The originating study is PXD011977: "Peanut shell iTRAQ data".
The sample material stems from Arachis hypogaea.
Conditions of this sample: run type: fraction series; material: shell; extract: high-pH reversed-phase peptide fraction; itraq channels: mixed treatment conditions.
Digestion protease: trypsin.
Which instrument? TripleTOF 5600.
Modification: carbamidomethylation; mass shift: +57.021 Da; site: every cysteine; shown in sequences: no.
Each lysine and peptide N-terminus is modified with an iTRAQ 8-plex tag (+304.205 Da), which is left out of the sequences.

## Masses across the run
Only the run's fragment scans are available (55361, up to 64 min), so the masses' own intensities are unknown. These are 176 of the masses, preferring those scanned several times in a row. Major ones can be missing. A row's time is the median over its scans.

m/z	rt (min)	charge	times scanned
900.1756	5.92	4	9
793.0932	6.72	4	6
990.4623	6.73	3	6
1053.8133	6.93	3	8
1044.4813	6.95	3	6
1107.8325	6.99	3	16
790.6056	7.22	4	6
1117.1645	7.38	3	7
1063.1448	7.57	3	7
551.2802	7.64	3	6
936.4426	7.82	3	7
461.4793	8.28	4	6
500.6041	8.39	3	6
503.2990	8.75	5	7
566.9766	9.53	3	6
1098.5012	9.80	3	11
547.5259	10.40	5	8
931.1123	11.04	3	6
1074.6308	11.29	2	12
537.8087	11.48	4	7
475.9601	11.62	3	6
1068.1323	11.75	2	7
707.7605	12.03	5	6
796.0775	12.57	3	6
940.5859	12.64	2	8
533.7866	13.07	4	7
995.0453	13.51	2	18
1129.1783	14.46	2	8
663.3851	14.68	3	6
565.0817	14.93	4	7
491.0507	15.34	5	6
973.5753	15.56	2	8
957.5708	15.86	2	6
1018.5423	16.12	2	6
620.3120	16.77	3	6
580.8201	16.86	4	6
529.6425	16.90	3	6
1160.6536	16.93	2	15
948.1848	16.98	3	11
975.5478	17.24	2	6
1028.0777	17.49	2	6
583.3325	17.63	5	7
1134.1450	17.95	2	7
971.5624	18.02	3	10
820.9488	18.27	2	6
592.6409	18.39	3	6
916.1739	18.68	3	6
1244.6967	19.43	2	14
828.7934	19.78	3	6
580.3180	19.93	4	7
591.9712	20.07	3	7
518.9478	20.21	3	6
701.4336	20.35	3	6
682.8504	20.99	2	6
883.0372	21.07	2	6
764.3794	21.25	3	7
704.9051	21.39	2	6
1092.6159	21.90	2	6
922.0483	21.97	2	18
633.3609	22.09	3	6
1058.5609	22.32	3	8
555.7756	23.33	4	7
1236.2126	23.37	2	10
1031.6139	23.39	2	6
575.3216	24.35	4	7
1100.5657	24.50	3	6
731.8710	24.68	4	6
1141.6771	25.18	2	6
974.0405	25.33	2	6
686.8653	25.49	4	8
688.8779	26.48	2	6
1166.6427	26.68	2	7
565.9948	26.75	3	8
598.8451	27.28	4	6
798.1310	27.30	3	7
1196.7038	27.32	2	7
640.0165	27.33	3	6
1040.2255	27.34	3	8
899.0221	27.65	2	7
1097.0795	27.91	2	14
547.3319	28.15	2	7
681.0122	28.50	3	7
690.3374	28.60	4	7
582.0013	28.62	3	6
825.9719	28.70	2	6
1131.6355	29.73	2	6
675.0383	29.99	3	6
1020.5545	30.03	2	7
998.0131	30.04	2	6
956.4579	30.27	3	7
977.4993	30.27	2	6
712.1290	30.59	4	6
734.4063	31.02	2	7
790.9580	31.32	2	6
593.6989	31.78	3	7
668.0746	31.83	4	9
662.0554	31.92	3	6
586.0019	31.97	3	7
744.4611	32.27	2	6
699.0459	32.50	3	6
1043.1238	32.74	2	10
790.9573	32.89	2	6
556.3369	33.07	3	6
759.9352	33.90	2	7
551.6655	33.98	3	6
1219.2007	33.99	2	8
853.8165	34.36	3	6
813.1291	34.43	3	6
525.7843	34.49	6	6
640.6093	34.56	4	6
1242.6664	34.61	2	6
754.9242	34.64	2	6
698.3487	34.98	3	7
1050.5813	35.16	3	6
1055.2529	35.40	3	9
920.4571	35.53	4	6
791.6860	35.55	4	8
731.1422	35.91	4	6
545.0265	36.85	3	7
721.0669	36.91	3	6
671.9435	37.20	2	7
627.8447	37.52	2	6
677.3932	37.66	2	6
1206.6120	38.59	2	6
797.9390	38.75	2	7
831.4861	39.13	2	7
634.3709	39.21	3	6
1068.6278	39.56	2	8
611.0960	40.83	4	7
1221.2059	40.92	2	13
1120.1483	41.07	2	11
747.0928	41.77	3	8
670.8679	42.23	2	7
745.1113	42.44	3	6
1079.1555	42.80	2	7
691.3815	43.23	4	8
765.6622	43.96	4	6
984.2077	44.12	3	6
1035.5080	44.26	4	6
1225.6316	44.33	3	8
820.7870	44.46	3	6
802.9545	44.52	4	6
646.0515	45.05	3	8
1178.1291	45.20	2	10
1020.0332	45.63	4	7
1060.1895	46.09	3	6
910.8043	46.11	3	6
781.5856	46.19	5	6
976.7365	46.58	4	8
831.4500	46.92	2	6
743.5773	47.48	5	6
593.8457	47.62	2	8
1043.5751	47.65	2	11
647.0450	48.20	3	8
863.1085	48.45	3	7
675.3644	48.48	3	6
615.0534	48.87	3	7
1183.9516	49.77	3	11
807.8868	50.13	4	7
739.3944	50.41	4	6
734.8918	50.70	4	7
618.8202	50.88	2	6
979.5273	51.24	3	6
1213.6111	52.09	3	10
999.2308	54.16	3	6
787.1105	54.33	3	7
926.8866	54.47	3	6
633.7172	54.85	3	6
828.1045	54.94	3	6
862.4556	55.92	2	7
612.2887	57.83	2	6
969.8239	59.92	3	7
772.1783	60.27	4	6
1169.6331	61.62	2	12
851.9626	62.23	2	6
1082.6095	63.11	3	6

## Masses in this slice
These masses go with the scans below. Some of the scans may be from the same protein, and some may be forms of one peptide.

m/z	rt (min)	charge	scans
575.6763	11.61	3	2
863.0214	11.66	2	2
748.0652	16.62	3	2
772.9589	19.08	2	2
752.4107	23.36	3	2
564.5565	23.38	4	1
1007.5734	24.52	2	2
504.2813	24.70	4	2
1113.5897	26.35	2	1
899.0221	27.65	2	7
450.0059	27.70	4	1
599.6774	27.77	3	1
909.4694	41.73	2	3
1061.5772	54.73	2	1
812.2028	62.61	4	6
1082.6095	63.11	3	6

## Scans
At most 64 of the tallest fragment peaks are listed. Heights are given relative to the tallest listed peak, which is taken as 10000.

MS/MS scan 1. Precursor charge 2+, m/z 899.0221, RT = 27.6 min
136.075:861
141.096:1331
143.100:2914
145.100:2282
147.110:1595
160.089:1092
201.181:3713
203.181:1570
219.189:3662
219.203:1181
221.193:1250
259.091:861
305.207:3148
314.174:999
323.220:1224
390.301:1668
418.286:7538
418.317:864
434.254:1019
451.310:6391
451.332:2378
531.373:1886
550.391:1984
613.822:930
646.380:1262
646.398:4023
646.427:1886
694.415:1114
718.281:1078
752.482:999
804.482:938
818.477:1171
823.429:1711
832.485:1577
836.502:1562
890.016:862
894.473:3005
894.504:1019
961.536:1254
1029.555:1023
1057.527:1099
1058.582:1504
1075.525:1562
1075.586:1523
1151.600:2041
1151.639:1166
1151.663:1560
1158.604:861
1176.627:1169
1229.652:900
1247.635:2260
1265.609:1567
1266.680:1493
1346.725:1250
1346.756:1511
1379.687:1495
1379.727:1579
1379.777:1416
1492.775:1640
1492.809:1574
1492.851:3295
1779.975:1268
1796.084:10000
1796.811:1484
Fragment ions: y1 +K (451.310) | y2 +V (550.391) | y5 +NTA (836.502) | y7 +WE (1151.639) | y8 +D (1266.680) | y9 +I (1379.727) | b2 +II (531.373) | b3 +D (646.398) | b4 +W (832.485) | b5 +E (961.536) | b6 +N (1075.586) | b7 +T (1176.627) | b8 +A (1247.635) | b9 +V (1346.725) | b7-18 (1158.604) | b8-18 (1229.652) | a1 (390.301) | parent-18^2+ (890.016)
What it could be:
1) IIDWENTAVK (99%)
Source protein: aconitate hydratase (Ahy_A08g039624, A0A445BWT0)

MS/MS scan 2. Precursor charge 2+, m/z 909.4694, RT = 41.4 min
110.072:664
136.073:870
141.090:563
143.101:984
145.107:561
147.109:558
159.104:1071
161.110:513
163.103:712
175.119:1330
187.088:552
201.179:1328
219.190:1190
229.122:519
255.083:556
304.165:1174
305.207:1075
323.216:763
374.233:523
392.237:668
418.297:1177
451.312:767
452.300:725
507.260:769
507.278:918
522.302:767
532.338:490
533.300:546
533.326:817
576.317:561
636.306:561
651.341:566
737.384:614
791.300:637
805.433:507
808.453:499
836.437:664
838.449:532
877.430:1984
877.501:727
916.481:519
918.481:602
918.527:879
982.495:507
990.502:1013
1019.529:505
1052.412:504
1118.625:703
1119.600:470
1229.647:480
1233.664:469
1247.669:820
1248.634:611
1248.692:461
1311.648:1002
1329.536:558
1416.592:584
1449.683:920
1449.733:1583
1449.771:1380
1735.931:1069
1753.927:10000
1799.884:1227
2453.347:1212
Fragment ions: y1 +R (175.119) | y4 +AYL (522.302) | y5 +E (651.341) | y8 +AM[Oxidation]I (982.495) | y11 +ETV (1311.648) | b1 +S (392.237) | b2 +D (507.278) | b3 +E (636.306) | b5 +TV (836.437) | b7-64 (990.502) | immonium Y (136.073)
What it could be:
1) SDETVAM[Oxidation]IEAYLR (90%)
Source protein: aconitate hydratase (Ahy_A08g039624, A0A445BWT0)

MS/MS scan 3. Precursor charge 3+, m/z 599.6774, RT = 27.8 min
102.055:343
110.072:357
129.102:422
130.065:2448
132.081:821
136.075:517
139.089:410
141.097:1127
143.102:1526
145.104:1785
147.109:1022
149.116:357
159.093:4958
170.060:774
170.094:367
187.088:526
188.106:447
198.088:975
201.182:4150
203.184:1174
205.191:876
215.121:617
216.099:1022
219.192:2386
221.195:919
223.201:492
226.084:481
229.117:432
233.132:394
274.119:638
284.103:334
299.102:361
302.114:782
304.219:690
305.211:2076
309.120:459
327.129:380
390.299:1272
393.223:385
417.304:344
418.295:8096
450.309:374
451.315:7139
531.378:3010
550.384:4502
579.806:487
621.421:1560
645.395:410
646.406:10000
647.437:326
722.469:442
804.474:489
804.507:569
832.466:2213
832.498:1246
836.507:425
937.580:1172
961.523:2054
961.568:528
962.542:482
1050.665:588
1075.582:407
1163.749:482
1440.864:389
The same neutral mass as scan 1, in a different charge state and at about the same time. The peaks in common include that scan's b2, b3, b5, y1, y2 and y5.
Fragment ions: y1 +K (451.315) | y2 +V (550.384) | y3 +A (621.421) | y4 +T (722.469) | y5 +N (836.507) | b1 +I (418.295) | b2 +I (531.378) | b3 +D (646.406) | b5 +WE (961.523) | a1 (390.299) | int NT-18 (198.088) | int NT (216.099) | int ID (229.117) | int DW-28 (274.119) | int DW (302.114) | immonium E (102.055) | immonium W (159.093) | intact tag (305.211)
What it could be:
1) IIDWENTAVK (99%)
Source protein: aconitate hydratase (Ahy_A08g039624, A0A445BWT0)

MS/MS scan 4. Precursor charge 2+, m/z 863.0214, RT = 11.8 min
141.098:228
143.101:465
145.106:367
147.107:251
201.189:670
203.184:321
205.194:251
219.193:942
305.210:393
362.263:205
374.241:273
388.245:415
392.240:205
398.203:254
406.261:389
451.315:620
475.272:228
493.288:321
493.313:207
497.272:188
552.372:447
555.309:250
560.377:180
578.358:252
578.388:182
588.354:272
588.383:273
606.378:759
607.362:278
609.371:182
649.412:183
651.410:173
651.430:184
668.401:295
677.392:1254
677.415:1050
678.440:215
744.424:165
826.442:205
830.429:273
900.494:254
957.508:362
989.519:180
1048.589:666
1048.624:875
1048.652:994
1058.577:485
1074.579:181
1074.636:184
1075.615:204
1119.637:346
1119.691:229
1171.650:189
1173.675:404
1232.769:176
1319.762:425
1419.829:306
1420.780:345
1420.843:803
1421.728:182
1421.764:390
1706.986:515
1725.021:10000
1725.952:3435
Fragment ions: y1 +K (451.315) | y2 +T (552.372) | y3 +V (651.430) | y8 (1048.624) | y10 +LA (1232.769) | y11 +S (1319.762) | b1 +T (406.261) | b2 +S (493.288) | b3 +L (606.378) | b4 +A (677.415) | b10 (1173.675) | b3-18 (588.354) | b7-18 (900.494) | a3 (578.388) | a4 (649.412) | parent (1725.021) | intact tag (305.210)
What it could be:
1) TSLAPGSGVVTK (99%)
Source protein: aconitate hydratase (Ahy_A08g039624, A0A445BWT0)

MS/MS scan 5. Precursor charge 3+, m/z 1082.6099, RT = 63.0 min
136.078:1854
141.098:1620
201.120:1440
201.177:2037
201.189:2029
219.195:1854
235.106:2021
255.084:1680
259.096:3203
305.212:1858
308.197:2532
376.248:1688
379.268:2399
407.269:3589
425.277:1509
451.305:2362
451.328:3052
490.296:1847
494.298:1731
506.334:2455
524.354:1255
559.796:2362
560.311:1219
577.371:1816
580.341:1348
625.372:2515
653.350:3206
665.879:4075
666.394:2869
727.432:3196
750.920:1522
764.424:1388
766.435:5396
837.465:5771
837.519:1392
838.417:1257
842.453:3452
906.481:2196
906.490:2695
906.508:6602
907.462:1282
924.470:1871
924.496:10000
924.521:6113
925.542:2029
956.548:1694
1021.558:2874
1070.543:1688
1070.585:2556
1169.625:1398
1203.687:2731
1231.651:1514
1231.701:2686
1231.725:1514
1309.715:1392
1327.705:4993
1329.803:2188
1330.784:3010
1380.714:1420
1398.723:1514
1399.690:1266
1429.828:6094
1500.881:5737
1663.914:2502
Fragment ions: y3 +FEK (727.432) | y4 +D (842.453) | y6 +DI (1070.585) | y7 +V (1169.625) | y9 +GT (1327.705) | y10 +A (1398.723) | b1 +A (376.248) | b2 +N (490.296) | b3 +Y (653.350) | b4 +L (766.435) | b5 +A (837.465) | b6 +S (924.521) | b7 +P (1021.558) | b9 +PL (1231.701) | b10 +V (1330.784) | b11 +V (1429.828) | b12 +A (1500.881) | b13 +Y (1663.914) | y9-18 (1309.715) | y10-18 (1380.714) | b6-18 (906.490) | a3 (625.372) | int TV (201.120) | int AY (235.106) | int PPL (308.197) | int PPLVV (506.334) | int PPLVVA (577.371) | immonium Y (136.078) | intact tag (305.212)
What it could be:
1) ANYLASPPLVVAYALAGTVDIDFEK (99%)
Source protein: a variant or close relative of aconitate hydratase (Ahy_A08g039624, A0A445BWT0)

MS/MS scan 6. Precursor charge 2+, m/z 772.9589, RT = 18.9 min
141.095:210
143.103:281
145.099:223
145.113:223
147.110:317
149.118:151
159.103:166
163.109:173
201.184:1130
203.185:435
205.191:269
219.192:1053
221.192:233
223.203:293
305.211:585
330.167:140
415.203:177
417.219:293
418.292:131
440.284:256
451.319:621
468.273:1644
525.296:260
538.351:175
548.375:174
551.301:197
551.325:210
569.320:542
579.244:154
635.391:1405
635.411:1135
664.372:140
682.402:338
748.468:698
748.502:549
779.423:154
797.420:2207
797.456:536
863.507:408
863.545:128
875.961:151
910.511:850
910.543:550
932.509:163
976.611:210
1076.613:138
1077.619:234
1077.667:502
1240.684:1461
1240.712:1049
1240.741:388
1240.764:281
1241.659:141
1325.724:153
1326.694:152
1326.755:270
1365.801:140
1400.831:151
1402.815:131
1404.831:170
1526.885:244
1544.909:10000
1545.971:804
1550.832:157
Fragment ions: y1 +K (451.319) | y2 +S (538.351) | y3 +P (635.411) | y4 +L (748.468) | y5 +D (863.507) | y6 +I (976.611) | y7 +T (1077.667) | b1 +Y (468.273) | b2 +T (569.320) | b3 +I (682.402) | b4 +D (797.420) | b5 +L (910.511) | b2-18 (551.301) | b4-18 (779.423) | b7-18 (1076.613) | a1 (440.284) | parent (1544.909) | intact tag (305.211)
What it could be:
1) YTIDLPSK (99%)
Source protein: a variant or close relative of aconitate hydratase (Ahy_A08g039624, A0A445BWT0)

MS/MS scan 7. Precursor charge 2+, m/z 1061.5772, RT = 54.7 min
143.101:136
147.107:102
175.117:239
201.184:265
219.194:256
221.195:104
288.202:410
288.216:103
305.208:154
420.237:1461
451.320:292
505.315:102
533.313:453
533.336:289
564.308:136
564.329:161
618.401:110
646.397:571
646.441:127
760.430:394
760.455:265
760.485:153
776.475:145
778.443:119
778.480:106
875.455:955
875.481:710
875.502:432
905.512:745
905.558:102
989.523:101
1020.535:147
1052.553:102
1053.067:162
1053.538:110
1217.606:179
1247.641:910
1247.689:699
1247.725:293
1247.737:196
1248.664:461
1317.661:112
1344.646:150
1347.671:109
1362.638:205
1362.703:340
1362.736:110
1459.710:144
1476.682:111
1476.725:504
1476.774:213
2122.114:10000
Fragment ions: y1 +R (175.117) | y2 +L (288.202) | y4 +FE (564.308) | y6 +LV (776.475) | y7 +E (905.512) | y8 +D (1020.535) | y11 +GGL (1247.641) | y12 +N[Deamidated] (1362.703) | y13 +N (1476.725) | b1 +D (420.237) | b2 +L (533.313) | b3 +I (646.397) | b4 +N (760.455) | b5 +N[Deamidated] (875.481) | b7 +GG (989.523) | y13-17 (1459.710) | a3 (618.401) | parent-18^2+ (1052.553) | parent-17^2+ (1053.067) | parent (2122.114)
What it could be:
1) DLINN[Deamidated]GGLDELVFELR (99%)
Source protein: Uncharacterized protein (Ahy_B02g060824, A0A445AJK4)

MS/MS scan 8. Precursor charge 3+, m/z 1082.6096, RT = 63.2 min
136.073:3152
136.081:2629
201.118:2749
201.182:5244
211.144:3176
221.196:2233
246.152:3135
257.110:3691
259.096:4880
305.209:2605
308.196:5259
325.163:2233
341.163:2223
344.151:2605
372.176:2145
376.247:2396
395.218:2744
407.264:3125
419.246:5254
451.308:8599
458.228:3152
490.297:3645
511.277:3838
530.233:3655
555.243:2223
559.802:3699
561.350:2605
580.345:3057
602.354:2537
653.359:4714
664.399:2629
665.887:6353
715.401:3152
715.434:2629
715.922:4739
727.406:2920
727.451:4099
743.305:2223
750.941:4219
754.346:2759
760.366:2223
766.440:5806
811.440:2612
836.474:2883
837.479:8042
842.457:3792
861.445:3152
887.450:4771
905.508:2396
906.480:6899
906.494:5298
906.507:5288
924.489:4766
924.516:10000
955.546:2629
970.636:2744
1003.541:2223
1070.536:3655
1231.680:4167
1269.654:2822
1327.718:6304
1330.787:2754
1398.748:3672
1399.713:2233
The same precursor as scan 5 and at about the same time. Recurring here: that scan's b4, b5, b6, b9, b10, y4, y9 and y10.
Fragment ions: y4 (842.457) | y5 +I (955.546) | y9 (1327.718) | y10 +A (1398.748) | b1 +A (376.247) | b2 +N (490.297) | b3 +Y (653.359) | b4 +L (766.440) | b5 +A (837.479) | b6 +S (924.516) | b9 +PPL (1231.680) | b10 +V (1330.787) | b6-18 (906.494) | b7-18 (1003.541) | int PPL (308.196) | int PPLV (407.264)
What it could be:
1) ANYLASPPLVVAYALAGTVDIDFEK (99%)
Source protein: a variant or close relative of aconitate hydratase (Ahy_A08g039624, A0A445BWT0)

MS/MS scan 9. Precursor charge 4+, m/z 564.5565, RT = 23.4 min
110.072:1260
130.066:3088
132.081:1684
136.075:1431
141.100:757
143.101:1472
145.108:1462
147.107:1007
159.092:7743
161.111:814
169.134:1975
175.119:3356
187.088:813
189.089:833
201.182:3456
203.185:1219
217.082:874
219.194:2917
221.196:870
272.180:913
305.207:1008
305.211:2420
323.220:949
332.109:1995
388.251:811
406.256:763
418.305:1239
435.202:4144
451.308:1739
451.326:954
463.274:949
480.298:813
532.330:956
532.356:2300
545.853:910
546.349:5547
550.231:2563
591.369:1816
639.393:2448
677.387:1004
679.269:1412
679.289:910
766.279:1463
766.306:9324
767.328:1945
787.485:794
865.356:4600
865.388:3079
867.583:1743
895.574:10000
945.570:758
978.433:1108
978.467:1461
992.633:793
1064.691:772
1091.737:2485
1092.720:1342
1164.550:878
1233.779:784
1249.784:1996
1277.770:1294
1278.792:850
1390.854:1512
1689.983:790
Fragment ions: y1 +R (175.119) | y3 +ME (435.202) | y4 +D (550.231) | y5 +E (679.269) | y6 +S (766.306) | y7 +V (865.388) | y8 +L (978.467) | y9 +W (1164.550) | b1 +T (406.256) | b2 +G (463.274) | b3 +K (895.574) | b4 +P (992.633) | b5^2+ +V (546.349) | b6 +W (1277.770) | b6^2+ (639.393) | b7 +L (1390.854) | a3 (867.583) | a6 (1249.784) | int SE (217.082) | int SED (332.109) | immonium W (159.092) | intact tag (305.211)
What it could be:
1) TGKPVWLVSEDMER (99%)
Source protein: ATP-dependent Clp protease proteolytic subunit (clpP, A0A191UJ94)

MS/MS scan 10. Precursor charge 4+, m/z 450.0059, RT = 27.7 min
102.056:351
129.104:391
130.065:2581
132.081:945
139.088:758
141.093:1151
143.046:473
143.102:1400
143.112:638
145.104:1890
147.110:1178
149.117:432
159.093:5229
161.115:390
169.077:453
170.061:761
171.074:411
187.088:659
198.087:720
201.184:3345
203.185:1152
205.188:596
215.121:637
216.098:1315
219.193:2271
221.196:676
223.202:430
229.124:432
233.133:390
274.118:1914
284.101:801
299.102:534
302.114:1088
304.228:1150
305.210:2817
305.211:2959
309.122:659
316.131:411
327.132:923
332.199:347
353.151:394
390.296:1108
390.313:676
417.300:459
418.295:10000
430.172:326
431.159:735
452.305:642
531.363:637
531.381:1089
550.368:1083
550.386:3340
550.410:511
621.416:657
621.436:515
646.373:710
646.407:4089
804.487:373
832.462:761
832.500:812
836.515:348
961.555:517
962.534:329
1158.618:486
Same neutral mass as scan 3, in a different charge state and at about the same time. Recurring here: scan 3's b1, b2, b3, y2 and y5.
Fragment ions: y2 +VK (550.386) | y5 +NTA (836.515) | b1 +I (418.295) | b2 +I (531.381) | b3 +D (646.407) | b7-18 (1158.618) | int WEN (430.172) | int DWE (431.159) | immonium E (102.056) | immonium W (159.093) | intact tag (305.211)
What it could be:
1) IIDWENTAVK (99%)
Source protein: aconitate hydratase (Ahy_A08g039624, A0A445BWT0)

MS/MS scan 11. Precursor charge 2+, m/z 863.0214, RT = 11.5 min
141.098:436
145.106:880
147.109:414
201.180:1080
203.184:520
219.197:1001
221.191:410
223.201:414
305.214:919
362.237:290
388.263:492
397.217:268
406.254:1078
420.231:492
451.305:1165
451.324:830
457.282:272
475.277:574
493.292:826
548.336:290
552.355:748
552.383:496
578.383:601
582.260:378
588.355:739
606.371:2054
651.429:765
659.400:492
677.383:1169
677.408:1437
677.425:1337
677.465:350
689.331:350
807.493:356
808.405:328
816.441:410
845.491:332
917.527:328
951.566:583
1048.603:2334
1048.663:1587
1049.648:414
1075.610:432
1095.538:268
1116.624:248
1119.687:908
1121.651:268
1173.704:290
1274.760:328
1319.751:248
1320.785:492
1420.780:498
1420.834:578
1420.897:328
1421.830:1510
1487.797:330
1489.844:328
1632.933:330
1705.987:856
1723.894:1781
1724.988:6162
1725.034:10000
The same precursor as scan 4 and at about the same time. Recurring here: that scan's b1, b2, b3, b4, y1, y3, y8 and y11.
Fragment ions: y1 +K (451.324) | y2 +T (552.355) | y3 +V (651.429) | y7 (951.566) | y8 +P (1048.603) | y9 +A (1119.687) | y11 +SL (1319.751) | b1 +T (406.254) | b2 +S (493.292) | b3 +L (606.371) | b4 +A (677.408) | b2-18 (475.277) | b3-18 (588.355) | b4-18 (659.400) | a3 (578.383)
What it could be:
1) TSLAPGSGVVTK (99%)
Source protein: aconitate hydratase (Ahy_A08g039624, A0A445BWT0)

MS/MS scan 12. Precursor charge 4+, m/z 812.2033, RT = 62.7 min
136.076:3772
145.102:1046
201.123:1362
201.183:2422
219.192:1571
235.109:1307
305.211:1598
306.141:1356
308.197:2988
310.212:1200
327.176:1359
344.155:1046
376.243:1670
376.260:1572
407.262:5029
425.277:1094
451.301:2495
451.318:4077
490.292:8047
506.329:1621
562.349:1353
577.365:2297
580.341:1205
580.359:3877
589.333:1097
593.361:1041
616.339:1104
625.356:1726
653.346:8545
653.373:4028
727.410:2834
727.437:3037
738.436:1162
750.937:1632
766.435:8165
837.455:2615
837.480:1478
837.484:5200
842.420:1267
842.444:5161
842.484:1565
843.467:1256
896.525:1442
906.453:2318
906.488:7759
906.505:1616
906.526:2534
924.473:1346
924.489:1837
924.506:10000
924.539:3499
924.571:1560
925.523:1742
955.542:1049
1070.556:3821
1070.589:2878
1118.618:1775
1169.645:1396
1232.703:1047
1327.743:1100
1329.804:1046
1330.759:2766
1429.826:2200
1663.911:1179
Same neutral mass as scan 8, at another charge and at about the same time. Shared peaks include scan 8's b2, b3, b4, b5, b6, b10, y4 and y5.
Fragment ions: y1 +K (451.318) | y2 +E (580.359) | y3 +F (727.437) | y4 +D (842.444) | y5 +I (955.542) | y6 +D (1070.556) | y7 +V (1169.645) | b1 +A (376.243) | b2 +N (490.292) | b3 +Y (653.346) | b4 +L (766.435) | b5 +A (837.480) | b6 +S (924.506) | b8 +PP (1118.618) | b10 +LV (1330.759) | b11 +V (1429.826) | b13 +AY (1663.911) | y2-18 (562.349) | b6-18 (906.505) | a3 (625.356) | int TV (201.123) | int AY (235.109) | int AYA (306.141) | int PPL (308.197) | int PLV (310.212) | int PPLV (407.262) | int PPLVV (506.329) | int PPLVVA (577.365) | immonium Y (136.076) | intact tag (305.211)
What it could be:
1) ANYLASPPLVVAYALAGTVDIDFEK (99%)
Source protein: a variant or close relative of aconitate hydratase (Ahy_A08g039624, A0A445BWT0)

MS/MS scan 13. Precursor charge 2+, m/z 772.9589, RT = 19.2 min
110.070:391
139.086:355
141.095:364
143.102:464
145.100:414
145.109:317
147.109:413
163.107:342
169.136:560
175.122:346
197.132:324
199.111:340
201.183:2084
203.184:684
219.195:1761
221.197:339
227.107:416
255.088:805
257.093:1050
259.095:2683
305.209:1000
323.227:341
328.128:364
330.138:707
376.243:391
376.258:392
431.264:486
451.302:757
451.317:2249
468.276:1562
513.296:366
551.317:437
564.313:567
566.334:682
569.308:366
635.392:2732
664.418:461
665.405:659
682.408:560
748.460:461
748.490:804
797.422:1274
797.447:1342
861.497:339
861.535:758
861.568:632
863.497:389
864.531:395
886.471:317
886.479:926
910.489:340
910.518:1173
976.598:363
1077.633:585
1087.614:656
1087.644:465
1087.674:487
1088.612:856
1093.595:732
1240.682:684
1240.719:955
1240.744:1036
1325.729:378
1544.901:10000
The same precursor as scan 6 and at about the same time. Recurring here: scan 6's b1, b3, b4, b5, y1, y5 and y6.
Fragment ions: y1 +K (451.317) | y3 +PS (635.392) | y4 +L (748.490) | y5 +D (863.497) | y6 +I (976.598) | y7 +T (1077.633) | b1 +Y (468.276) | b3 +TI (682.408) | b4 +D (797.422) | b5 +L (910.518) | b2-18 (551.317)
What it could be:
1) YTIDLPSK (99%)
Source protein: a variant or close relative of aconitate hydratase (Ahy_A08g039624, A0A445BWT0)

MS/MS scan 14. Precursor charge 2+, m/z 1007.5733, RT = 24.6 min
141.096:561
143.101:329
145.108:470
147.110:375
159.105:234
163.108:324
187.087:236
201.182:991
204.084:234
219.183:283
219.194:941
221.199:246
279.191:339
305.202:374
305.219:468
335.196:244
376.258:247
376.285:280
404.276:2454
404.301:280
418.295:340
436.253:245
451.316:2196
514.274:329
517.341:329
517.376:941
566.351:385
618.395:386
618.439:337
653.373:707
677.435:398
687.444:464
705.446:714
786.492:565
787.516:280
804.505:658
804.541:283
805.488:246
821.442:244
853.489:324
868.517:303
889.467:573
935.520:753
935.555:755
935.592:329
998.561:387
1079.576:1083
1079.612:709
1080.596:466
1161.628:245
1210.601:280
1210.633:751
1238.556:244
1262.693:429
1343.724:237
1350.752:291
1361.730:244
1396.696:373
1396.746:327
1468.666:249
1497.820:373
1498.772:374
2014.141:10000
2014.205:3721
Fragment ions: y1 +K (451.316) | y2 +D (566.351) | y3 +S (653.373) | y5 +TV (853.489) | y7 +PE (1079.576) | y8 +M (1210.633) | y10 +SV (1396.746) | b1 +V (404.276) | b4 +ITS (705.446) | b5 +V (804.505) | b6 +M (935.555) | b8 +PE (1161.628) | b9 +T (1262.693) | b4-18 (687.444) | b5-18 (786.492) | a1 (376.285) | parent-18^2+ (998.561)
What it could be:
1) VITSVMPETVSDK (99%)
Source protein: Uncharacterized protein (Ahy_B02g060824, A0A445AJK4)

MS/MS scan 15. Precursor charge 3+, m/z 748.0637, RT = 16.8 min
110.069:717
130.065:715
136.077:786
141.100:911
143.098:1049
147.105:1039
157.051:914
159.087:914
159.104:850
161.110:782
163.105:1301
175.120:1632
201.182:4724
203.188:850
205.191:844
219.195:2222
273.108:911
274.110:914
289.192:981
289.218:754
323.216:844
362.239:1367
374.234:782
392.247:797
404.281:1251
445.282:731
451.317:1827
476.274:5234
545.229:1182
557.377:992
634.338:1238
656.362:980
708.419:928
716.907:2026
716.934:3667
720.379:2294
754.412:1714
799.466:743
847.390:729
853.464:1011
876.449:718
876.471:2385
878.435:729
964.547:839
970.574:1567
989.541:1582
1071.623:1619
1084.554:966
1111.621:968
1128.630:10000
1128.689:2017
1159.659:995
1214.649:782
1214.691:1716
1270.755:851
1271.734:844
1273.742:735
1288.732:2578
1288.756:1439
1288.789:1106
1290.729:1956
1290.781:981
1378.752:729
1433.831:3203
Fragment ions: y1 +K (451.317) | y4 +STD (754.412) | b1 +G (362.239) | b2 +N (476.274) | b4 +PM[Oxidation] (720.379) | b4-64 (656.362)
What it could be:
1) GNPM[Oxidation]WNQLQVSTDK (90%)
Source protein: a variant or close relative of aconitate hydratase (Ahy_A08g039624, A0A445BWT0)

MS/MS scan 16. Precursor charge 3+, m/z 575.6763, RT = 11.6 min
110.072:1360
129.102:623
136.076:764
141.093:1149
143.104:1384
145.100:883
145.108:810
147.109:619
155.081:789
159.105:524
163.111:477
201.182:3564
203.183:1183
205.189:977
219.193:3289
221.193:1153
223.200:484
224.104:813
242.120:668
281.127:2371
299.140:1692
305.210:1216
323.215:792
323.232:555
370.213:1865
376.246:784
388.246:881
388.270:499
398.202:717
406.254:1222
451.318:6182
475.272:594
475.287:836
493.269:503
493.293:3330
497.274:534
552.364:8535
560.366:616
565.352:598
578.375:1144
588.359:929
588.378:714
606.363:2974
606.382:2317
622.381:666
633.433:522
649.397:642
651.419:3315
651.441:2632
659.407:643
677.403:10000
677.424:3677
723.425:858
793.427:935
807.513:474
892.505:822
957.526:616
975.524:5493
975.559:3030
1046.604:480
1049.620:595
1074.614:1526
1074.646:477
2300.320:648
The same neutral mass as scan 4, in a different charge state and at about the same time. Shared peaks include scan 4's b1, b2, b3, b4, y1, y2 and y3.
Fragment ions: y1 +K (451.318) | y2 +T (552.364) | y3 +V (651.441) | y5 +GV (807.513) | b1 +T (406.254) | b2 +S (493.293) | b3 +L (606.382) | b4 +A (677.403) | b8 (975.524) | b9 +V (1074.614) | y3-18 (633.433) | b2-18 (475.287) | b3-18 (588.359) | b4-18 (659.407) | b8-18 (957.526) | a3 (578.375) | int PG (155.081) | int PGSGV (398.202) | int PGSGVV (497.274) | intact tag (305.210)
What it could be:
1) TSLAPGSGVVTK (99%)
Source protein: aconitate hydratase (Ahy_A08g039624, A0A445BWT0)

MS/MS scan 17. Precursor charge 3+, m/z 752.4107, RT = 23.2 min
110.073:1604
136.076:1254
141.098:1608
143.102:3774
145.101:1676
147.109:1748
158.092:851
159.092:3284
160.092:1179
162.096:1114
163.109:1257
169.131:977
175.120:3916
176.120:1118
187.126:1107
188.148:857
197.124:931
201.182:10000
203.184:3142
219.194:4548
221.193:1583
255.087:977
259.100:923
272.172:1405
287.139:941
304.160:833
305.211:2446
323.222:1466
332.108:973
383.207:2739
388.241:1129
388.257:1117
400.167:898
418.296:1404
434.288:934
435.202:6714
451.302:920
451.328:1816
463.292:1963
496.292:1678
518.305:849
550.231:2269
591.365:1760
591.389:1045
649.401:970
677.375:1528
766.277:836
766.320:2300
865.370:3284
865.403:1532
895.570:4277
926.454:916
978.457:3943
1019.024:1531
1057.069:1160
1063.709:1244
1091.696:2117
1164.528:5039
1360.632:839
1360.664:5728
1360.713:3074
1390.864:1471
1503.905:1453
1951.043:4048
The same neutral mass as scan 9, in a different charge state and at about the same time. The peaks in common include that scan's b3, b7, y1, y3, y4, y7, y8 and y9.
Fragment ions: y1 +R (175.120) | y2 +E (304.160) | y3 +M (435.202) | y4 +D (550.231) | y7 +VSE (865.370) | y8 +L (978.457) | y9 +W (1164.528) | y11 +PV (1360.664) | b3 +TGK (895.570) | b5 +PV (1091.696) | b7 +WL (1390.864) | y1-17 (158.092) | y2-17 (287.139) | a5 (1063.709) | int SED (332.108) | int PVW (383.207) | int PVWL (496.292) | immonium W (159.092) | intact tag (305.211)
What it could be:
1) TGKPVWLVSEDMER (99%)
Source protein: ATP-dependent Clp protease proteolytic subunit (clpP, A0A191UJ94)

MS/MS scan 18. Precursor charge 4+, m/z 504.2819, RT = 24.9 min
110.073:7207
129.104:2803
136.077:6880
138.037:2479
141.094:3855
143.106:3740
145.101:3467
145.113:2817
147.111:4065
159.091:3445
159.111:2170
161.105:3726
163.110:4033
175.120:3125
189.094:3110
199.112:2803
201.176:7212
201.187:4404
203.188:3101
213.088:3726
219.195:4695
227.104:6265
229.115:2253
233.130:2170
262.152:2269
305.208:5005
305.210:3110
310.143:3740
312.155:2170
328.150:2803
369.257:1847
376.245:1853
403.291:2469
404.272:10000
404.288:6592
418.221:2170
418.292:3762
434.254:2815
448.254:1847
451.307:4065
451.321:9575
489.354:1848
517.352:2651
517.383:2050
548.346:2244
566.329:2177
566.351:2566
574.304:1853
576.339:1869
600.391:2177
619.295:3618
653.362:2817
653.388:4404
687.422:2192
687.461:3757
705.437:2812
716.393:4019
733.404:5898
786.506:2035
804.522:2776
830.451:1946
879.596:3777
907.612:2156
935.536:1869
The same neutral mass as scan 14, in a different charge state and at about the same time. The peaks in common include scan 14's b4, b5, b6, y1, y2 and y3.
Fragment ions: y1 +K (451.321) | y2 +D (566.351) | y3 +S (653.388) | b1 +V (404.288) | b4 +ITS (705.437) | b5 +V (804.522) | b6 +M (935.536) | y2-18 (548.346) | b3-18 (600.391) | b4-18 (687.422) | b5-18 (786.506)
What it could be:
1) VITSVMPETVSDK (99%)
Source protein: Uncharacterized protein (Ahy_B02g060824, A0A445AJK4)

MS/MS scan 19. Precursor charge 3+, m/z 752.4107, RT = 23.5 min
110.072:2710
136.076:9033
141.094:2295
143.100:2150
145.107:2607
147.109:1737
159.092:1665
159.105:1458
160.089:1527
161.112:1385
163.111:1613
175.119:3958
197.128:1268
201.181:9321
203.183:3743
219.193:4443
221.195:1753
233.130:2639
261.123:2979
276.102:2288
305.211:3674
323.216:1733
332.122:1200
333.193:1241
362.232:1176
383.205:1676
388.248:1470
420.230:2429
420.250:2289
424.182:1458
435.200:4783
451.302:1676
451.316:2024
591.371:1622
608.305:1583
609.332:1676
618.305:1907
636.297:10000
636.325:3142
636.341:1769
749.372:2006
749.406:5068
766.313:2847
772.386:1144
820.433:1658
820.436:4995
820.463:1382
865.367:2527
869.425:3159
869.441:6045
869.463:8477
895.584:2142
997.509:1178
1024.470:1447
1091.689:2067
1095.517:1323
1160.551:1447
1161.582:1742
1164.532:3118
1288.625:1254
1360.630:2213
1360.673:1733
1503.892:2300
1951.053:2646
The same precursor as scan 17 and at about the same time. The peaks in common include scan 17's b3, b5, y1, y3, y7, y9 and y11.
Fragment ions: y1 +R (175.119) | y3 +ME (435.200) | y6 +SED (766.313) | y7 +V (865.367) | y9 +WL (1164.532) | y11 +PV (1360.673) | b3 +TGK (895.584) | b5 +PV (1091.689) | y7-18^2+ (424.182) | immonium W (159.092) | intact tag (305.211)
What it could be:
1) TGKPVWLVSEDMER (90%)
Source protein: ATP-dependent Clp protease proteolytic subunit (clpP, A0A191UJ94)

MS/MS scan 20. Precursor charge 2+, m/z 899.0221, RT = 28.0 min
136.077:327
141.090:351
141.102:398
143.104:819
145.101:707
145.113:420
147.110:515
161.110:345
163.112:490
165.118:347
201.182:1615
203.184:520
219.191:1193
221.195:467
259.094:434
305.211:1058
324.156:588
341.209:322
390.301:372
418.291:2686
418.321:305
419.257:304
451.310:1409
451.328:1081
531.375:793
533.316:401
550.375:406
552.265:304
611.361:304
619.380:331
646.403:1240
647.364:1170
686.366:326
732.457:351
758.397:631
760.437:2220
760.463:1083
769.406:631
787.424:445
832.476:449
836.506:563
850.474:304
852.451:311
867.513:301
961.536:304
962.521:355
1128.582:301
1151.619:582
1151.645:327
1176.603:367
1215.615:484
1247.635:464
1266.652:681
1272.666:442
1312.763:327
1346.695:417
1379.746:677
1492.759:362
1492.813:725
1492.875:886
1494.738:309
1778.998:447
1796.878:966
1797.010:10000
Same precursor as scan 1 and at about the same time. Recurring here: scan 1's b5, b7, b8, y1, y5, y7, y8 and y9.
Fragment ions: y1 +K (451.310) | y2 +V (550.375) | y5 +NTA (836.506) | y7 +WE (1151.645) | y8 +D (1266.652) | y9 +I (1379.746) | b1 +I (418.291) | b2 +I (531.375) | b3 +D (646.403) | b4 +W (832.476) | b5 +E (961.536) | b7 +NT (1176.603) | b8 +A (1247.635) | b9 +V (1346.695) | a1 (390.301) | parent (1797.010) | intact tag (305.211)
What it could be:
1) IIDWENTAVK (99%)
Source protein: aconitate hydratase (Ahy_A08g039624, A0A445BWT0)

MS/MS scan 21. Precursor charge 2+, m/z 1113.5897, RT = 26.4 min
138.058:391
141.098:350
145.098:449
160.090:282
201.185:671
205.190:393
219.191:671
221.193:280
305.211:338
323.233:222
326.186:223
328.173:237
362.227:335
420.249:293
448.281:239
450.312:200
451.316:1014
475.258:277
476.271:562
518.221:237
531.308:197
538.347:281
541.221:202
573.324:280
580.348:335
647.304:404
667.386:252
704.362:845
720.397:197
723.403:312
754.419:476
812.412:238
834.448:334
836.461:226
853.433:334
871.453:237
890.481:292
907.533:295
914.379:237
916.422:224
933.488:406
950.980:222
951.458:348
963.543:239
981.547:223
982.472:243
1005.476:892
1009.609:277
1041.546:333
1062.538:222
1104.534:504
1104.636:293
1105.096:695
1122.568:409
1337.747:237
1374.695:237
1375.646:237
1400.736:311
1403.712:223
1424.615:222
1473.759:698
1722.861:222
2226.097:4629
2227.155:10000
Compared with scan 15, this peptide measures about 16.00 Da lighter. Shared peaks include scan 15's b2, y1 and y4. Moved by the same mass: scan 15's b4 to 704.362.
Fragment ions: y1 +K (451.316) | y3 +TD (667.386) | y4 +S (754.419) | y6 +QV (981.547) | b1 +G (362.227) | b2 +N (476.271) | b3 +P (573.324) | b4 +M (704.362) | y5-17 (836.461) | y6-18 (963.543) | a2 (448.281) | intact tag (305.211)
What it could be:
1) GNPMWNQLQVSTDK (90%)
Source protein: a variant or close relative of aconitate hydratase (Ahy_A08g039624, A0A445BWT0)

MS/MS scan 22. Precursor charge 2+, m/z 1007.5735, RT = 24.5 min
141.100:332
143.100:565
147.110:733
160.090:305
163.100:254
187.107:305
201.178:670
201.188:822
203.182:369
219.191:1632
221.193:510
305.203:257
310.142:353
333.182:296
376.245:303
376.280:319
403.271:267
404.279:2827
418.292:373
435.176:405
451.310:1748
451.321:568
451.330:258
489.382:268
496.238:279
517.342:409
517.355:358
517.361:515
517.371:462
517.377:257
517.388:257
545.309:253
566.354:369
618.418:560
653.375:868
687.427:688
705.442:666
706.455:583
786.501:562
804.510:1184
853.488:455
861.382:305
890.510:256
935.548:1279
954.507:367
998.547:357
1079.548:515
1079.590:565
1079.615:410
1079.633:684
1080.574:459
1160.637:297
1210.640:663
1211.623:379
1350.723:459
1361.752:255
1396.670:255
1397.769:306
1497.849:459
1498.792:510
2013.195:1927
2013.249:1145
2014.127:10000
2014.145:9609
Same precursor as scan 14 and at about the same time. Recurring here: scan 14's b5, b6, y1, y2, y3, y5, y7 and y8.
Fragment ions: y1 +K (451.321) | y2 +D (566.354) | y3 +S (653.375) | y5 +TV (853.488) | y7 +PE (1079.590) | y8 +M (1210.640) | b1 +V (404.279) | b2 +I (517.361) | b3 +T (618.418) | b4 +S (705.442) | b5 +V (804.510) | b6 +M (935.548) | b10 (1361.752) | b4-18 (687.427) | b5-18 (786.501) | a1 (376.280) | parent-18^2+ (998.547) | parent (2014.127)
What it could be:
1) VITSVMPETVSDK (99%)
Source protein: Uncharacterized protein (Ahy_B02g060824, A0A445AJK4)

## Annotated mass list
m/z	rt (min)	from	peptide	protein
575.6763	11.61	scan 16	TSLAPGSGVVTK	aconitate hydratase (A0A445BWT0)
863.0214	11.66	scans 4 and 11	TSLAPGSGVVTK	aconitate hydratase (A0A445BWT0)
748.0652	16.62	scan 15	GNPM[Oxidation]WNQLQVSTDK	a variant or close relative of aconitate hydratase (A0A445BWT0)
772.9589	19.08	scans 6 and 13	YTIDLPSK	a variant or close relative of aconitate hydratase (A0A445BWT0)
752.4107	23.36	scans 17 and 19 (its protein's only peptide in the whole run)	TGKPVWLVSEDMER	clpP (rests on one peptide)
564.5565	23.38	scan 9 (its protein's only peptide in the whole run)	TGKPVWLVSEDMER	clpP (rests on one peptide)
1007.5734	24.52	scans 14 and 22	VITSVMPETVSDK	Uncharacterized protein (A0A445AJK4)
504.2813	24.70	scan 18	VITSVMPETVSDK	Uncharacterized protein (A0A445AJK4)
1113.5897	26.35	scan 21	GNPMWNQLQVSTDK	a variant or close relative of aconitate hydratase (A0A445BWT0)
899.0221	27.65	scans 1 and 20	IIDWENTAVK	aconitate hydratase (A0A445BWT0)
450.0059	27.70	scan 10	IIDWENTAVK	aconitate hydratase (A0A445BWT0)
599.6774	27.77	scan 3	IIDWENTAVK	aconitate hydratase (A0A445BWT0)
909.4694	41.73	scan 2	SDETVAM[Oxidation]IEAYLR	aconitate hydratase (A0A445BWT0)
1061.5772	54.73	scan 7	DLINN[Deamidated]GGLDELVFELR	Uncharacterized protein (A0A445AJK4)
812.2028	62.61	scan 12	ANYLASPPLVVAYALAGTVDIDFEK	a variant or close relative of aconitate hydratase (A0A445BWT0)
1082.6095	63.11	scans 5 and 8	ANYLASPPLVVAYALAGTVDIDFEK	a variant or close relative of aconitate hydratase (A0A445BWT0)

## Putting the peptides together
- Scans 1, 2, 3, 4, 5, 6, 8, 10, 11, 12, 13, 15, 16, 20 and 21: 6 peptides of aconitate hydratase (Ahy_A08g039624, A0A445BWT0) or of its close relatives.
- Scans 7, 14, 18 and 22: 2 peptides of Uncharacterized protein (Ahy_B02g060824, A0A445AJK4). These scans cover residues 120-132 and 223-238 of its 386 residues.